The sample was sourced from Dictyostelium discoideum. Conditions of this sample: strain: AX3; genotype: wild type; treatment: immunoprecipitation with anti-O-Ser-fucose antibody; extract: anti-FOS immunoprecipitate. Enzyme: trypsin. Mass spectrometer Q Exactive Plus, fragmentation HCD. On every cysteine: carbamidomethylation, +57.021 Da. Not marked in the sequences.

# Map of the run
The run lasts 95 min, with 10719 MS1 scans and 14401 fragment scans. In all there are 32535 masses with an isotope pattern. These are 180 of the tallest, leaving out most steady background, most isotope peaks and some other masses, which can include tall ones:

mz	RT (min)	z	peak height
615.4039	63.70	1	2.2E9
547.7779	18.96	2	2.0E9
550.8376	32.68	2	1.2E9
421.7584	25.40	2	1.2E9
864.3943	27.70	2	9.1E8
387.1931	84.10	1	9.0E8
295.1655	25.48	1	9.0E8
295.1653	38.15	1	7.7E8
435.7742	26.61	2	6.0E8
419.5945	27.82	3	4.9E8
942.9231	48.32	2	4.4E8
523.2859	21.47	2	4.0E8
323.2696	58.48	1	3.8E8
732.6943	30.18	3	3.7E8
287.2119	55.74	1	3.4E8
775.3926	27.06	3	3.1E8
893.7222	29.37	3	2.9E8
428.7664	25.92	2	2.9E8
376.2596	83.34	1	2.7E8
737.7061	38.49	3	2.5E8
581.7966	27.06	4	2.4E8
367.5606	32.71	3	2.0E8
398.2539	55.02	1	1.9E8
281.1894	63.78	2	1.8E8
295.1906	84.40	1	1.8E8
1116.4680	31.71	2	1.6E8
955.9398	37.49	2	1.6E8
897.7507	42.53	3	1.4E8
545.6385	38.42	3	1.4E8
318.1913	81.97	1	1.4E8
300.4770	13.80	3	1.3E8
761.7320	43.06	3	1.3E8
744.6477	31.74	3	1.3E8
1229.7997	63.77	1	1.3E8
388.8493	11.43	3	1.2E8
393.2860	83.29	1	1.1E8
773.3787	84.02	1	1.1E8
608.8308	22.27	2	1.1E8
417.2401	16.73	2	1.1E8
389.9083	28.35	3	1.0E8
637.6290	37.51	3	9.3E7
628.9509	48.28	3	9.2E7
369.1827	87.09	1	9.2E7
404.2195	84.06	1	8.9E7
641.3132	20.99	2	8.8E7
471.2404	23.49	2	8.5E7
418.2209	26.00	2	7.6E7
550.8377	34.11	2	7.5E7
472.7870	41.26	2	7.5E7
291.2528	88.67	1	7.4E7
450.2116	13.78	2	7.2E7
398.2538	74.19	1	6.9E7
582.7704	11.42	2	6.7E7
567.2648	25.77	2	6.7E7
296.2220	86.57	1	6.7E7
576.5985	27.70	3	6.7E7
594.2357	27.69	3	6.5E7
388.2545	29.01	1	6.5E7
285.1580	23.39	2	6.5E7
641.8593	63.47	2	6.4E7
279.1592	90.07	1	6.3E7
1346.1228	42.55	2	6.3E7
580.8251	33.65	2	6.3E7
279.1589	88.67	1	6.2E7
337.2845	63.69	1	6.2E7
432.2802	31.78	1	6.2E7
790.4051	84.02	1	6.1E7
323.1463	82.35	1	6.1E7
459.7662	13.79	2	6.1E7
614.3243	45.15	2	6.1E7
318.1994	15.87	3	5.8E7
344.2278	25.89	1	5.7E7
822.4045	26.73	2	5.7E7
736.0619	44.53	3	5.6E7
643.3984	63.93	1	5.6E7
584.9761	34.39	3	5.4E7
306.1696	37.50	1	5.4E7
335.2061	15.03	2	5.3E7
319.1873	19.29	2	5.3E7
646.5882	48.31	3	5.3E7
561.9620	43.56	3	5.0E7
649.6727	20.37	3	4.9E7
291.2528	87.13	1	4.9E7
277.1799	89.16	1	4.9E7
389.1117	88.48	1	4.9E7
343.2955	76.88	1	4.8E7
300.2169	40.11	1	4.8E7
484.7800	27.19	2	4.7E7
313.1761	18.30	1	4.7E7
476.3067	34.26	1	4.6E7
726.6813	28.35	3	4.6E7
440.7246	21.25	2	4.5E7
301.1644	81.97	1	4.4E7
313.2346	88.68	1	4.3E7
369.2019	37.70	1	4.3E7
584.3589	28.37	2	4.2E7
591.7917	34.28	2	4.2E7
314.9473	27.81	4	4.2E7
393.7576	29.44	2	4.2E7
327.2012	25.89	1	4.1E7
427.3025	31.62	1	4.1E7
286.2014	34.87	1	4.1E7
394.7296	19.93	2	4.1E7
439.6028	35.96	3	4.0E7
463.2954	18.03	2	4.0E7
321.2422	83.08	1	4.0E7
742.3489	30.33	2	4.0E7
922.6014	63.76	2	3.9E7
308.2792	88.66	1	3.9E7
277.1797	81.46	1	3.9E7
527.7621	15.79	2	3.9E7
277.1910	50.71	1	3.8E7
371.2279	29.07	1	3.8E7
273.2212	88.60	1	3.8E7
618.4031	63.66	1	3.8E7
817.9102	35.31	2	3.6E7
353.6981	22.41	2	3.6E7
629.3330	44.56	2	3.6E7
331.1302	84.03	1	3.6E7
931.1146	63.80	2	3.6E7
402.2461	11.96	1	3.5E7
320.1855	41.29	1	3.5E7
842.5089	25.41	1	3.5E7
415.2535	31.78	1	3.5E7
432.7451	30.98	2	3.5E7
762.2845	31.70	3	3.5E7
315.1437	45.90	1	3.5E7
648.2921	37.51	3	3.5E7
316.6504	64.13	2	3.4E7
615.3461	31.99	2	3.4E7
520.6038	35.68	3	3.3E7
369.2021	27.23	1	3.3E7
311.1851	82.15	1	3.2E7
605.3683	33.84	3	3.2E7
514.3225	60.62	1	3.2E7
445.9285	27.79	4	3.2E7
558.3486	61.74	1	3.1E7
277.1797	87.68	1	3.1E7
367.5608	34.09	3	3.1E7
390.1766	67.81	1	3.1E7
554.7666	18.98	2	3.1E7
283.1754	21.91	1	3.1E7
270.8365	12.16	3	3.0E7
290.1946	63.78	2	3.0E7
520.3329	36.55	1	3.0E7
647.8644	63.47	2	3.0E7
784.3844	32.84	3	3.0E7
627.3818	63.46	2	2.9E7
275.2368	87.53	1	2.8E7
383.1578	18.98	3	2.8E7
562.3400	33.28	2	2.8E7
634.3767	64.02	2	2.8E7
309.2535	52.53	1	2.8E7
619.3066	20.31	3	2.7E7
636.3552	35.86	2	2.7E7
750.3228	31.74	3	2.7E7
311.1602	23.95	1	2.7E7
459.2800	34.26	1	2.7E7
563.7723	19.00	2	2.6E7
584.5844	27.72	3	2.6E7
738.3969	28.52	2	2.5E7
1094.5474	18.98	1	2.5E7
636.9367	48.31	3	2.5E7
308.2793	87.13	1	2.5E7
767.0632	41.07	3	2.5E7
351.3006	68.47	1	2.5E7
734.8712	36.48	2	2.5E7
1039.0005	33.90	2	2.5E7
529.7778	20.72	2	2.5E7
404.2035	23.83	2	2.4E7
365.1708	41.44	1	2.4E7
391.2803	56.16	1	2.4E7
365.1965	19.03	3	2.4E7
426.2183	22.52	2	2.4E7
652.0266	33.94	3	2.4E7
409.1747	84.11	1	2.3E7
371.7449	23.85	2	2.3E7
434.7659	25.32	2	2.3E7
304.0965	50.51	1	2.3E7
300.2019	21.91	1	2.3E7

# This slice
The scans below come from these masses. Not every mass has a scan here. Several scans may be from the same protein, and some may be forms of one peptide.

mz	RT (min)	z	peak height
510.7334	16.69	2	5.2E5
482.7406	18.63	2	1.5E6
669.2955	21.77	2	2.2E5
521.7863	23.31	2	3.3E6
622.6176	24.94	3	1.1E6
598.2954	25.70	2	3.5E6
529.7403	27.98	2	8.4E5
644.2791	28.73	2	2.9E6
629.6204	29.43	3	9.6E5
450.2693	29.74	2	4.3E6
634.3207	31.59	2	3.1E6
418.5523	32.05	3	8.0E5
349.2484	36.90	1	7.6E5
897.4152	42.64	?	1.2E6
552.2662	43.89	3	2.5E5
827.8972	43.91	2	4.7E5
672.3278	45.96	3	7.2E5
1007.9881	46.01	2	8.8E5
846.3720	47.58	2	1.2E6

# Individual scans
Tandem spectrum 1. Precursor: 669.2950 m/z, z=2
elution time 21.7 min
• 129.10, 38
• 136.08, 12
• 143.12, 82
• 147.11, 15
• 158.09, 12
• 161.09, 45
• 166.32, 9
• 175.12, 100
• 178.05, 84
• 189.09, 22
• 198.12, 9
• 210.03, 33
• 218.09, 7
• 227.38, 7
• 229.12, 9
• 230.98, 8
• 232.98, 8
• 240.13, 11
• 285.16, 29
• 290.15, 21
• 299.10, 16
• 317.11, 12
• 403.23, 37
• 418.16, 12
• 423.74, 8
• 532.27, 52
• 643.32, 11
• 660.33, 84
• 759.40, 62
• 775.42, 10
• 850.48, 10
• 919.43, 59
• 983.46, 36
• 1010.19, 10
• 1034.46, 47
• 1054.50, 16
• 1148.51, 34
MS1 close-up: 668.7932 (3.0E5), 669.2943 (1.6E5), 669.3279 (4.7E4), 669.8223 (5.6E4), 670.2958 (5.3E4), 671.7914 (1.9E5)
Assigned peaks: y(1) +R at 175.12 | y(2) +D at 290.15 | y(3) +L at 403.23 | y(4) +E at 532.27 | y(5) +Q at 660.33 | y(6) +V at 759.40 | y(7) +C at 919.43 | y(8) +D at 1034.46 | y(9) +N at 1148.51 | b(2) +TS at 189.09 | b(4) +ND at 418.16 | y(1)-NH3 at 158.09 | a(2) at 161.09 | int. LD at 229.12 | int. SND-H2O at 299.10 | int. SND at 317.11
Candidate: TSNDCVQELDR via the M+1 peak
Posterior probability: 0.99
Other candidates: -
Source protein: Protein psiM (psiM, Q54P69)

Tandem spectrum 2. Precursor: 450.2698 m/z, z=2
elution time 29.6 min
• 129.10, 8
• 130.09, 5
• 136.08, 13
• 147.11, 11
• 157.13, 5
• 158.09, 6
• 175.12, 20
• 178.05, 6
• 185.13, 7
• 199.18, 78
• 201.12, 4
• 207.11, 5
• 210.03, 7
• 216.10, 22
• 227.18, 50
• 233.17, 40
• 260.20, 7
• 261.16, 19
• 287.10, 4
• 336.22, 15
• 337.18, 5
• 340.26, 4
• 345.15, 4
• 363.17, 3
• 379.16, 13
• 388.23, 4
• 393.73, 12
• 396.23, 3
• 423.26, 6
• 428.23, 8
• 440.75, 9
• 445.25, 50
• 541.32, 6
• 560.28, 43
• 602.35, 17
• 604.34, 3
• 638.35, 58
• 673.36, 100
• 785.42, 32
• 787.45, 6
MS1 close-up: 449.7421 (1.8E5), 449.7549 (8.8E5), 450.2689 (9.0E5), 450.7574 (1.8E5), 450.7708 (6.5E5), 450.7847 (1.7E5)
Assigned peaks: y(1) +R at 175.12 | y(4) +GGV at 388.23 | y(5) +G at 445.25 | y(6) +D at 560.28 | y(7) +L at 673.36 | y(7)++ at 337.18 | b(2) +LL at 227.18 | b(3) +L at 340.26 | y(1)-NH3 at 158.09 | a(2) at 199.18 | int. DGGG at 287.10
Candidate: LLLDGGGVR
Posterior probability: 0.99
Other candidates: -
Source protein: Protein psiM (psiM, Q54P69)

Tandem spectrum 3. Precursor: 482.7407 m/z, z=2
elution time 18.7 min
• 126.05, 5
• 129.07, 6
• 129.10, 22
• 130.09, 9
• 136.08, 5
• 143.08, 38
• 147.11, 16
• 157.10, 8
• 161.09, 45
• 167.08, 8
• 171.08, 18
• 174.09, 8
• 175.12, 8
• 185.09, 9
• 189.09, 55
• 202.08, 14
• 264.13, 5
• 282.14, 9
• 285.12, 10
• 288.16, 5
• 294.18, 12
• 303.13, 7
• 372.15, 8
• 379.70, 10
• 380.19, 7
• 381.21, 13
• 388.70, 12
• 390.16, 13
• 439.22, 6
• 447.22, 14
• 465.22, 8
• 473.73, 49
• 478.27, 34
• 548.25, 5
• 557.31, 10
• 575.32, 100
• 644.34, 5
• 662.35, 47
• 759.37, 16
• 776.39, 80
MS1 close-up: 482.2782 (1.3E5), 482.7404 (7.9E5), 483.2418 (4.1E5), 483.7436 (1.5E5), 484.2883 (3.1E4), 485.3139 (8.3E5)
Assigned peaks: y(1) +K at 147.11 | y(2) +F at 294.18 | y(3) +S at 381.21 | y(4) +P at 478.27 | y(5) +P at 575.32 | y(5)++ at 288.16 | y(6) +S at 662.35 | y(7) +N at 776.39 | y(7)++ at 388.70 | y(8)++ +T at 439.22 | b(2) +ST at 189.09 | b(3) +N at 303.13 | b(4) +S at 390.16 | y(1)-H2O at 129.10 | y(1)-NH3 at 130.09 | y(5)-H2O at 557.31 | y(6)-H2O at 644.34 | y(7)-NH3 at 759.37 | y(7)-H2O++ at 379.70 | y(7)-NH3++ at 380.19 | b(2)-H2O at 171.08 | b(3)-H2O at 285.12 | b(4)-H2O at 372.15 | a(2) at 161.09 | prec-H2O++ at 473.73 | int. SP-CO at 157.10 | int. SP-H2O at 167.08 | int. NS-CO at 174.09 | int. SP at 185.09 | int. NS at 202.08 | int. SPP-H2O at 264.13 | int. SPP at 282.14
Candidate: STNSPPSFK
Posterior probability: 0.99
Other candidates: -
Source protein: Protein psiM (psiM, Q54P69)

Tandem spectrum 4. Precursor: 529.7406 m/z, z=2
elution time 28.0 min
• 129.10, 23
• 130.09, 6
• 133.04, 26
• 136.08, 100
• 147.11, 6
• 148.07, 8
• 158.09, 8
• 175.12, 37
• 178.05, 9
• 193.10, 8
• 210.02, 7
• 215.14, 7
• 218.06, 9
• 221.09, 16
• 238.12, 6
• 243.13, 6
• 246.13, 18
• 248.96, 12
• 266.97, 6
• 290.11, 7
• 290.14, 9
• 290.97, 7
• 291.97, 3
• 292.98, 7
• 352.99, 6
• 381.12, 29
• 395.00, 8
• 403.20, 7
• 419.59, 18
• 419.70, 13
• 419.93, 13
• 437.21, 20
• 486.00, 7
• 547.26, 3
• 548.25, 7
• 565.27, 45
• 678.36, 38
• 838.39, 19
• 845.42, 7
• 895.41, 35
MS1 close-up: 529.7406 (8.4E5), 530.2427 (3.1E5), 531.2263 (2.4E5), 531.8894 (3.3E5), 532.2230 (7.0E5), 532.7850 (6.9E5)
Assigned peaks: y(1) +R at 175.12 | y(2) +D at 290.14 | y(3) +F at 437.21 | y(4) +Q at 565.27 | y(5) +I at 678.36 | y(6) +C at 838.39 | y(6)++ at 419.70 | y(7) +G at 895.41 | b(2) +YG at 221.09 | b(3) +C at 381.12 | y(1)-NH3 at 158.09 | y(4)-H2O at 547.26 | y(4)-NH3 at 548.25 | a(2) at 193.10 | int. GC at 218.06 | imm(C(cam)) at 133.04 | imm(Y) at 136.08
Candidate: YGCIQFDR
Posterior probability: 0.99
Other candidates: -
Source protein: Protein psiM (psiM, Q54P69)

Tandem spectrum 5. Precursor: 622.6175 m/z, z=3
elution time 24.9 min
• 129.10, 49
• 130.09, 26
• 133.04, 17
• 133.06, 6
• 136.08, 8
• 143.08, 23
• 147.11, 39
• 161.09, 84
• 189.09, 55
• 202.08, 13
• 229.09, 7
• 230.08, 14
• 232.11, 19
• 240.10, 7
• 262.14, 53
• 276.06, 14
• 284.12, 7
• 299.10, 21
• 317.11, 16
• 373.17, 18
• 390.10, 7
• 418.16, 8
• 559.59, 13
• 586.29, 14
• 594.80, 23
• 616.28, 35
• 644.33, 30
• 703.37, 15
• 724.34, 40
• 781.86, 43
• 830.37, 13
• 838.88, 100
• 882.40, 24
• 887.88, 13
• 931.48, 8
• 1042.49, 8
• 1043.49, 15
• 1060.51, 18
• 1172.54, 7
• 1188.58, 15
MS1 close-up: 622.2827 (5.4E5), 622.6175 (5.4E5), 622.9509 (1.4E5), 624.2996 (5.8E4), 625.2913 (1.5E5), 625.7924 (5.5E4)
Assigned peaks: y(1) +K at 147.11 | y(2) +D at 262.14 | y(6) at 703.37 | y(8) +LD at 931.48 | y(10) +QE at 1188.58 | y(10)++ at 594.80 | y(11)++ +V at 644.33 | y(12)++ +C at 724.34 | y(13)++ +D at 781.86 | y(14)++ +N at 838.88 | y(14)+++ at 559.59 | y(15)++ +S at 882.40 | b(2) +TS at 189.09 | b(4) +ND at 418.16 | y(1)-H2O at 129.10 | y(1)-NH3 at 130.09 | y(3)-H2O at 373.17 | y(10)-NH3++ at 586.29 | y(14)-NH3++ at 830.37 | a(2) at 161.09 | prec-H2O+++ at 616.28 | int. SN at 202.08 | int. ND at 230.08 | int. DC at 276.06 | int. SND-H2O at 299.10 | int. SND at 317.11 | int. NDC at 390.10 | imm(C(cam)) at 133.04
Candidate: TSNDCVQELDRGVEDK via the M+1 peak
Posterior probability: 0.99
Other candidates: -
Source protein: Protein psiM (psiM, Q54P69)

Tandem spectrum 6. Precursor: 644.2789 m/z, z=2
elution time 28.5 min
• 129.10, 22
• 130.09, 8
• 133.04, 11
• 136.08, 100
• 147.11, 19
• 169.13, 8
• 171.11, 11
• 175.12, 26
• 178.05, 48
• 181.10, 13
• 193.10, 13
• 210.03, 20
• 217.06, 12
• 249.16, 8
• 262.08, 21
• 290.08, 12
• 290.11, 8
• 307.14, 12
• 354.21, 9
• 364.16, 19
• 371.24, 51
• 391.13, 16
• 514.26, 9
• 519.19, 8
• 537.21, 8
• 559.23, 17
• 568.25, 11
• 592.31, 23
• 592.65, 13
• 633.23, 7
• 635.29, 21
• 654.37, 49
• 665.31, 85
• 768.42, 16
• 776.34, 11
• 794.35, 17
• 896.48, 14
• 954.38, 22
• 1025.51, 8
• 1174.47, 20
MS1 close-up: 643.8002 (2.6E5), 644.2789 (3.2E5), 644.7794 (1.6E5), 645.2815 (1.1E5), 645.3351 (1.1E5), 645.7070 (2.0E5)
Assigned peaks: y(1) +K at 147.11 | y(2) +C at 307.14 | y(3) +G at 364.16 | y(5) +GF at 568.25 | y(6) +P at 665.31 | y(7) +E at 794.35 | y(8) +C at 954.38 | y(9)++ +Y at 559.23 | y(10) +G at 1174.47 | b(2) +IG at 171.11 | y(1)-H2O at 129.10 | y(1)-NH3 at 130.09 | y(2)-NH3 at 290.11 | y(7)-H2O at 776.34 | prec-H2O++ at 635.29 | int. CE at 290.08 | imm(C(cam)) at 133.04 | imm(Y) at 136.08
Candidate: IGYCEPGFGCK
Posterior probability: 0.99
Other candidates: -
Source protein: Protein psiM (psiM, Q54P69)
Further peaks fit a co-eluting peptide: M[Oxidation]NEQNPWPVR, 2+, precursor 643.80. Ions: y(1) at 175.12 | b(2) at 262.08 | y(3) at 371.24 | b(3) at 391.13 | b(4) at 519.19 | b(5) at 633.23 | y(5) at 654.37 | y(6) at 768.42

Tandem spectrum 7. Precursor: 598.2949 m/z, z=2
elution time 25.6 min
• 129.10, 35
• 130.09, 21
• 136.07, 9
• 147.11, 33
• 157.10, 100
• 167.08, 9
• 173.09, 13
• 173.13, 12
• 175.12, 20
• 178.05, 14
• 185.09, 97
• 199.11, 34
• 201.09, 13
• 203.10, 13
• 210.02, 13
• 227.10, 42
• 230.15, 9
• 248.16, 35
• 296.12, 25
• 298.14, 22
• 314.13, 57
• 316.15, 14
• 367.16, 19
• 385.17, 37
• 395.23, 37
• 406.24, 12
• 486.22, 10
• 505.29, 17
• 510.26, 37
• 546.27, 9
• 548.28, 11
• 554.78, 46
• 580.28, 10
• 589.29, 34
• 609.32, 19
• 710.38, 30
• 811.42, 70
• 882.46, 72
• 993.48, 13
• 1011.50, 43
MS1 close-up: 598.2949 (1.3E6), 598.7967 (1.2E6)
Assigned peaks: y(1) +K at 147.11 | y(2) +T at 248.16 | y(3) +F at 395.23 | y(4) +D at 510.26 | y(5) +V at 609.32 | y(6) +T at 710.38 | y(7) +T at 811.42 | y(8) +A at 882.46 | y(9) +E at 1011.50 | y(10)++ +P at 554.78 | b(2) +SP at 185.09 | b(3) +E at 314.13 | b(4) +A at 385.17 | b(5) +T at 486.22 | y(1)-H2O at 129.10 | y(1)-NH3 at 130.09 | y(2)-H2O at 230.15 | y(9)-H2O at 993.48 | y(10)-NH3++ at 546.27 | b(2)-H2O at 167.08 | b(3)-H2O at 296.12 | b(4)-H2O at 367.16 | a(2) at 157.10 | prec-H2O++ at 589.29 | int. AT at 173.09 | int. PE-CO at 199.11 | int. EA at 201.09 | int. TT at 203.10 | int. PE at 227.10 | int. PEA at 298.14 | int. TVD at 316.15
Candidate: SPEATTVDFTK
Posterior probability: 0.99
Other candidates: -
Source protein: Protein psiM (psiM, Q54P69)

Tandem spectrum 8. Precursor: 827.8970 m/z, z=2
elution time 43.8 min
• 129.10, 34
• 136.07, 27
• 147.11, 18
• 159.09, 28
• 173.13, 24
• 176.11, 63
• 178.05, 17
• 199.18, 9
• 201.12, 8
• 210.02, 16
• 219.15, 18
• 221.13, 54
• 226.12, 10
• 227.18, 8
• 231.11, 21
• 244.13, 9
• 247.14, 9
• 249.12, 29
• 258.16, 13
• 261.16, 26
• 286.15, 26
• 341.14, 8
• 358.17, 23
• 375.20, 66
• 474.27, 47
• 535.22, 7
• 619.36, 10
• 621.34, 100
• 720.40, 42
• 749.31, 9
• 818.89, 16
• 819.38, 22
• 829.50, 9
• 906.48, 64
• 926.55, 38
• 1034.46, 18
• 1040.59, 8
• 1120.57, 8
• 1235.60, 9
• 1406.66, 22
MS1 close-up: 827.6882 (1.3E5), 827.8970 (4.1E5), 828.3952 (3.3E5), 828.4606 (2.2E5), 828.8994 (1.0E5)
Assigned peaks: y(1) +K at 147.11 | y(2) +N at 261.16 | y(3) +N at 375.20 | y(4) +V at 474.27 | y(5) +F at 621.34 | y(6) +V at 720.40 | y(7) +W at 906.48 | y(9) +DV at 1120.57 | y(10) +D at 1235.60 | y(12) +GN at 1406.66 | b(2) +FT at 249.12 | b(5) +GND at 535.22 | b(7) +DV at 749.31 | b(9) +WV at 1034.46 | y(1)-H2O at 129.10 | y(2)-NH3 at 244.13 | y(3)-NH3 at 358.17 | b(2)-H2O at 231.11 | a(2) at 221.13 | prec-H2O++ at 818.89 | prec-NH3++ at 819.38 | int. VF-CO at 219.15 | int. VF at 247.14 | int. VW-CO at 258.16 | int. VW at 286.15 | imm(W) at 159.09
Candidate: FTGNDDVWVFVNNK
Posterior probability: 0.99
Other candidates: -
Source protein: Protein psiM (psiM, Q54P69)

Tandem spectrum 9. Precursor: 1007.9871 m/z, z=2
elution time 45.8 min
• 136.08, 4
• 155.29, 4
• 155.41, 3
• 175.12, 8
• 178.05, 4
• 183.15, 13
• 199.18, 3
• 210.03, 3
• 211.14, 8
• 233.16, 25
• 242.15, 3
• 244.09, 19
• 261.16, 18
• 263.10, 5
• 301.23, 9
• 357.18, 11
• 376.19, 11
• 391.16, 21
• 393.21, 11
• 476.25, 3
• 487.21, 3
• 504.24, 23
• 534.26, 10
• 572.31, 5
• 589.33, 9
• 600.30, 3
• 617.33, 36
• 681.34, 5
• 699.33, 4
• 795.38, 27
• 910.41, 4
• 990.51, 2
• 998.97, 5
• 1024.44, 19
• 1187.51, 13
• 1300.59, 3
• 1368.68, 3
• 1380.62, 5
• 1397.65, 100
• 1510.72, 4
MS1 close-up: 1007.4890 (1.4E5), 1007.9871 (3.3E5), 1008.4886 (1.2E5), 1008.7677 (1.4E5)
Assigned peaks: y(1) +R at 175.12 | y(5) at 534.26 | y(6) +F at 681.34 | y(7) +N at 795.38 | y(8) +D at 910.41 | y(9) +N at 1024.44 | y(10) +Y at 1187.51 | y(11) +L at 1300.59 | y(12) +P at 1397.65 | y(12)++ at 699.33 | y(13) +L at 1510.72 | b(2) +IF at 261.16 | b(3) +D at 376.19 | b(4) +Q at 504.24 | b(5) +L at 617.33 | b(8) +PLY at 990.51 | y(12)-NH3 at 1380.62 | b(4)-NH3 at 487.21 | b(5)-NH3 at 600.30 | a(2) at 233.16 | a(4) at 476.25 | a(5) at 589.33 | prec-NH3++ at 998.97 | int. LP-CO at 183.15 | int. LP at 211.14 | int. QL at 242.15 | int. DQ at 244.09 | int. FD at 263.10 | int. DQL at 357.18 | int. FDQ at 391.16 | imm(Y) at 136.08
Candidate: IFDQLPLYNDNFGSQSR via the M+1 peak
Posterior probability: 0.99
Other candidates: -
Source protein: Protein psiM (psiM, Q54P69)

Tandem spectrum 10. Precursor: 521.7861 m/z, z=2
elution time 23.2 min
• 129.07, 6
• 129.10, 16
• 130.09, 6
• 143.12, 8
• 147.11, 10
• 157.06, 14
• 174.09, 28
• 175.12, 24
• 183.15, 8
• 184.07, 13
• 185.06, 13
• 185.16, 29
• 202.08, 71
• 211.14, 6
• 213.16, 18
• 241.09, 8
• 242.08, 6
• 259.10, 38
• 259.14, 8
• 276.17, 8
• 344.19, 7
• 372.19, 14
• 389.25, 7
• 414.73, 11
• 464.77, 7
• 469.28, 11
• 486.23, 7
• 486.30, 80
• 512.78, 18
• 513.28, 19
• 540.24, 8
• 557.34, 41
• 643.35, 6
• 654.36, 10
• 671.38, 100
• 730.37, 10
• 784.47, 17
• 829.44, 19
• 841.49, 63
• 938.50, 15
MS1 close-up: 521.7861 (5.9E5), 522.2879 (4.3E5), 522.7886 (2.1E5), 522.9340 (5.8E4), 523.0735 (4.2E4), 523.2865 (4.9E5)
Assigned peaks: y(1) +R at 175.12 | y(2) +T at 276.17 | y(3) +L at 389.25 | y(4) +P at 486.30 | y(5) +A at 557.34 | y(6) +N at 671.38 | y(7) +L at 784.47 | y(8) +G at 841.49 | y(9)++ +S at 464.77 | b(2) +NS at 202.08 | b(3) +G at 259.10 | b(4) +L at 372.19 | b(5) +N at 486.23 | y(2)-NH3 at 259.14 | y(4)-NH3 at 469.28 | y(6)-NH3 at 654.36 | b(2)-H2O at 184.07 | b(2)-NH3 at 185.06 | b(3)-H2O at 241.09 | b(3)-NH3 at 242.08 | b(6)-NH3 at 540.24 | a(2) at 174.09 | a(4) at 344.19 | prec-H2O++ at 512.78 | prec-NH3++ at 513.28 | int. PL-CO at 183.15 | int. PL at 211.14
Candidate: NSGLNAPLTR
Posterior probability: 0.99
Other candidates: -
Source protein: Protein psiM (psiM, Q54P69)

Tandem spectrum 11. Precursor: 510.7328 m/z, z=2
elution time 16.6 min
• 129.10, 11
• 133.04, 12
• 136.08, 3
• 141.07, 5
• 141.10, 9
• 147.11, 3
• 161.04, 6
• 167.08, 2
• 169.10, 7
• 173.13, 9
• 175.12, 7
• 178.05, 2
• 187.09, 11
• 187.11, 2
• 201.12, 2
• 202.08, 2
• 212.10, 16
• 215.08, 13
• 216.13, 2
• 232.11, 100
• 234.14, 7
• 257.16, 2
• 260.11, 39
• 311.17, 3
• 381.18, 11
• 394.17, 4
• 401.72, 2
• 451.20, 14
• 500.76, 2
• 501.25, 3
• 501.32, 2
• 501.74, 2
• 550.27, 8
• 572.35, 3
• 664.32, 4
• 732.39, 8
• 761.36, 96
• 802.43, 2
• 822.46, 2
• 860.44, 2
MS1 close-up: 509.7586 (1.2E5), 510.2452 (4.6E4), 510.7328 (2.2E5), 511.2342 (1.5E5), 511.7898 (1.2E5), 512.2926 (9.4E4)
Assigned peaks: y(1) +K at 147.11 | y(2) +S at 234.14 | y(3) +C at 394.17 | y(4) +G at 451.20 | y(5) +V at 550.27 | y(7) +PN at 761.36 | y(7)++ at 381.18 | b(2) +CV at 260.11 | y(1)-H2O at 129.10 | y(2)-H2O at 216.13 | a(1) at 133.04 | a(2) at 232.11 | int. PN at 212.10 | int. VPN at 311.17
Candidate: CVPNVGCSK
Posterior probability: 0.99
Other candidates: -
Source protein: Protein psiM (psiM, Q54P69)

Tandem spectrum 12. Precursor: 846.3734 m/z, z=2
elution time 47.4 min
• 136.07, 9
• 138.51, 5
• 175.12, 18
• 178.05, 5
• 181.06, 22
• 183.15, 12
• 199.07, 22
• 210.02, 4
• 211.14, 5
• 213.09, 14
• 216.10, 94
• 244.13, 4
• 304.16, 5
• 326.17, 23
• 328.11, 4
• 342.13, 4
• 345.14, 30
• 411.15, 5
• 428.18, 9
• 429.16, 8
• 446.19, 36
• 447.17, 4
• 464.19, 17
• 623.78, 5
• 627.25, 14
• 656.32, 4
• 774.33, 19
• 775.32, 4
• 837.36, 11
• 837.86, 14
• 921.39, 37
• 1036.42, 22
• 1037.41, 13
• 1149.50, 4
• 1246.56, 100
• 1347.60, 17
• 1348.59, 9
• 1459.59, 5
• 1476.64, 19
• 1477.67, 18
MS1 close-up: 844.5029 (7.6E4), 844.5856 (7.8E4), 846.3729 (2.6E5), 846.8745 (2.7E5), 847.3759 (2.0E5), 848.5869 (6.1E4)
Assigned peaks: y(1) +R at 175.12 | y(2) +E at 304.16 | y(3) +C at 464.19 | y(4) +Y at 627.25 | y(5) +F at 774.33 | y(6) +F at 921.39 | y(7) +D at 1036.42 | y(8) +L at 1149.50 | y(9) +P at 1246.56 | y(9)++ at 623.78 | y(10) +T at 1347.60 | y(11) +E at 1476.64 | b(2) +SQ at 216.10 | b(3) +E at 345.14 | b(4) +T at 446.19 | b(6) +PL at 656.32 | y(3)-NH3 at 447.17 | b(2)-NH3 at 199.07 | b(3)-NH3 at 328.11 | b(4)-H2O at 428.18 | b(4)-NH3 at 429.16 | prec-H2O++ at 837.36 | prec-NH3++ at 837.86 | int. PL-CO at 183.15 | int. PL at 211.14 | int. PLD at 326.17 | imm(Y) at 136.07
Candidate: SQETPLDFFYCER
Posterior probability: 0.99
Other candidates: -
Source protein: Protein psiM (psiM, Q54P69)

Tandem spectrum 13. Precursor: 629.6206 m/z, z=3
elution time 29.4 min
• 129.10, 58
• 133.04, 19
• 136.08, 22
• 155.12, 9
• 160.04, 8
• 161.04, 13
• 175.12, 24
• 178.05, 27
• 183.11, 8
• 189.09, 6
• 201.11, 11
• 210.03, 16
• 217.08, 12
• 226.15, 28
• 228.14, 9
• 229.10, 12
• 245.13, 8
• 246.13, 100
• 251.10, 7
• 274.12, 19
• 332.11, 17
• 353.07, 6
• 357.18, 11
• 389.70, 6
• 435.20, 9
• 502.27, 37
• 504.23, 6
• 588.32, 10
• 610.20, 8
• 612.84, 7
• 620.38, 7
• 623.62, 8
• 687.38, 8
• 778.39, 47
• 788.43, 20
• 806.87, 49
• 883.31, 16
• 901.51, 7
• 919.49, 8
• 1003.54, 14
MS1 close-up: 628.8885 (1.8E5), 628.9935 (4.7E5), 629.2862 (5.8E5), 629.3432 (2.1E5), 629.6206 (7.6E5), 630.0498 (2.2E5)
Assigned peaks: y(3) +CQK at 435.20 | y(6) +PFV at 778.39 | y(6)++ at 389.70 | y(8) +PK at 1003.54 | y(8)++ at 502.27 | y(13)++ at 806.87 | b(2) +CI at 274.12 | b(7) at 883.31 | y(1)-H2O at 129.10 | a(1) at 133.04 | a(2) at 246.13 | int. SE-CO at 189.09 | int. SE at 217.08 | int. PK at 226.15 | int. PF at 245.13 | int. SED at 332.11 | int. PFVC at 504.23 | imm(Y) at 136.08
Candidate: CISEDYDPKPFVCQK via the M+1 peak
Posterior probability: 0.80
Other candidates: -
Source protein: Protein psiM (psiM, Q54P69), if the peptide is right

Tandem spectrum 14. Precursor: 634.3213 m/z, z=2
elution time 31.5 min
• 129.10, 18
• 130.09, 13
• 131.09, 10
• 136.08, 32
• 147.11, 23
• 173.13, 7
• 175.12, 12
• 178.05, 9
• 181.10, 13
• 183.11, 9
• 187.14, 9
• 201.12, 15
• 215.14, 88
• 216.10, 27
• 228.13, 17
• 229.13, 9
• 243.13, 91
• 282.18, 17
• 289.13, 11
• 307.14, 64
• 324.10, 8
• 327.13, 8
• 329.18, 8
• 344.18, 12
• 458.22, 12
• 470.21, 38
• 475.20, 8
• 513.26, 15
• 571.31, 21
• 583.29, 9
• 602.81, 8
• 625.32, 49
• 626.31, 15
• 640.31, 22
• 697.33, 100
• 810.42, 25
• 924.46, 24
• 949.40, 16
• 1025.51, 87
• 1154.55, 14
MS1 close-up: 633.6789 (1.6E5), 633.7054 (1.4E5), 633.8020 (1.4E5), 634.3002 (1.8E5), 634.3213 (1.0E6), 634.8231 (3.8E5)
Assigned peaks: y(1) +K at 147.11 | y(2) +C at 307.14 | y(3) +Y at 470.21 | y(4) +L at 583.29 | y(5) +G at 640.31 | y(6) +G at 697.33 | y(7) +L at 810.42 | y(8) +N at 924.46 | y(9) +T at 1025.51 | y(9)++ at 513.26 | y(10) +E at 1154.55 | b(2) +IE at 243.13 | b(3) +T at 344.18 | b(4) +N at 458.22 | b(5) +L at 571.31 | y(1)-H2O at 129.10 | y(1)-NH3 at 130.09 | y(2)-H2O at 289.13 | a(2) at 215.14 | prec-H2O++ at 625.32 | int. TN at 216.10 | int. NL at 228.13 | int. YC at 324.10 | int. TNL at 329.18 | imm(Y) at 136.08
Candidate: IETNLGGLYCK
Posterior probability: 0.99
Other candidates: -
Source protein: Protein psiM (psiM, Q54P69)

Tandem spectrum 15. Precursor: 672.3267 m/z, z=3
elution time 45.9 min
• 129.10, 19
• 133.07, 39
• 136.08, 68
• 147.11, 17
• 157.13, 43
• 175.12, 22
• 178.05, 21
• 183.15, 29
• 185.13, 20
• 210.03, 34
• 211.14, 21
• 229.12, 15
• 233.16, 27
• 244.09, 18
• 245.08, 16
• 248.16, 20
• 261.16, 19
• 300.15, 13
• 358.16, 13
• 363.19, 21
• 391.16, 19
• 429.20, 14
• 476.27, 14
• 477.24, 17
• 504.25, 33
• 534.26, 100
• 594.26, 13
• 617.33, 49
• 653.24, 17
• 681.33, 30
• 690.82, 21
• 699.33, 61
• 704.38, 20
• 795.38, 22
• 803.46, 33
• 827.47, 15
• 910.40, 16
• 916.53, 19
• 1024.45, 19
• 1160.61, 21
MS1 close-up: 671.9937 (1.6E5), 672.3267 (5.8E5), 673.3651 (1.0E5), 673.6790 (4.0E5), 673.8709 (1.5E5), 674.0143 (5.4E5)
Assigned peaks: y(1) +R at 175.12 | y(4) +SQS at 477.24 | y(5) +G at 534.26 | y(6) +F at 681.33 | y(7) +N at 795.38 | y(8) +D at 910.40 | y(9) +N at 1024.45 | y(10)++ +Y at 594.26 | y(12)++ +PL at 699.33 | b(2) +IF at 261.16 | b(4) +DQ at 504.25 | b(5) +L at 617.33 | b(7) +PL at 827.47 | y(12)-NH3++ at 690.82 | a(2) at 233.16 | int. LP-CO at 183.15 | int. LP at 211.14 | int. DQ at 244.09 | int. FDQ at 391.16 | imm(Y) at 136.08
Candidate: IFDQLPLYNDNFGSQSR via the M+1 peak
Posterior probability: 0.99
Other candidates: -
Source protein: Protein psiM (psiM, Q54P69)

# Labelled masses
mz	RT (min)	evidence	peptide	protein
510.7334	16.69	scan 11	CVPNVGCSK	psiM
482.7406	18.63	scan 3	STNSPPSFK	psiM
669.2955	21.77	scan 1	TSNDCVQELDR via the M+1 peak	psiM
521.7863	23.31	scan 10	NSGLNAPLTR	psiM
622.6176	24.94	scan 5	TSNDCVQELDRGVEDK via the M+1 peak	psiM
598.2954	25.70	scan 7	SPEATTVDFTK	psiM
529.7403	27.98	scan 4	YGCIQFDR	psiM
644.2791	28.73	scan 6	IGYCEPGFGCK	psiM
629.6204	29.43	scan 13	CISEDYDPKPFVCQK via the M+1 peak (uncertain)	psiM, if the peptide is right
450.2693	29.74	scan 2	LLLDGGGVR	psiM
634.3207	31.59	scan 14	IETNLGGLYCK	psiM
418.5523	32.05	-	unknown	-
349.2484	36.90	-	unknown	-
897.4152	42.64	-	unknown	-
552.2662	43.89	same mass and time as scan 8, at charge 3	FTGNDDVWVFVNNK	psiM
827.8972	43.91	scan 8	FTGNDDVWVFVNNK	psiM
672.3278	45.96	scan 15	IFDQLPLYNDNFGSQSR via the M+1 peak	psiM
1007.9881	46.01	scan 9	IFDQLPLYNDNFGSQSR via the M+1 peak	psiM
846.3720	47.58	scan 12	SQETPLDFFYCER	psiM

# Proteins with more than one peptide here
- Scans 1, 2, 3, 4, 5, 6, 7, 8, 9, 10, 11, 12, 14 and 15: 13 peptides of Protein psiM (psiM, Q54P69). These scans cover residues 36-52, 100-109, 178-211, 217-249, 386-401, 407-415, 587-597 and 618-625 of its 733 residues. Scan 13 may belong here too.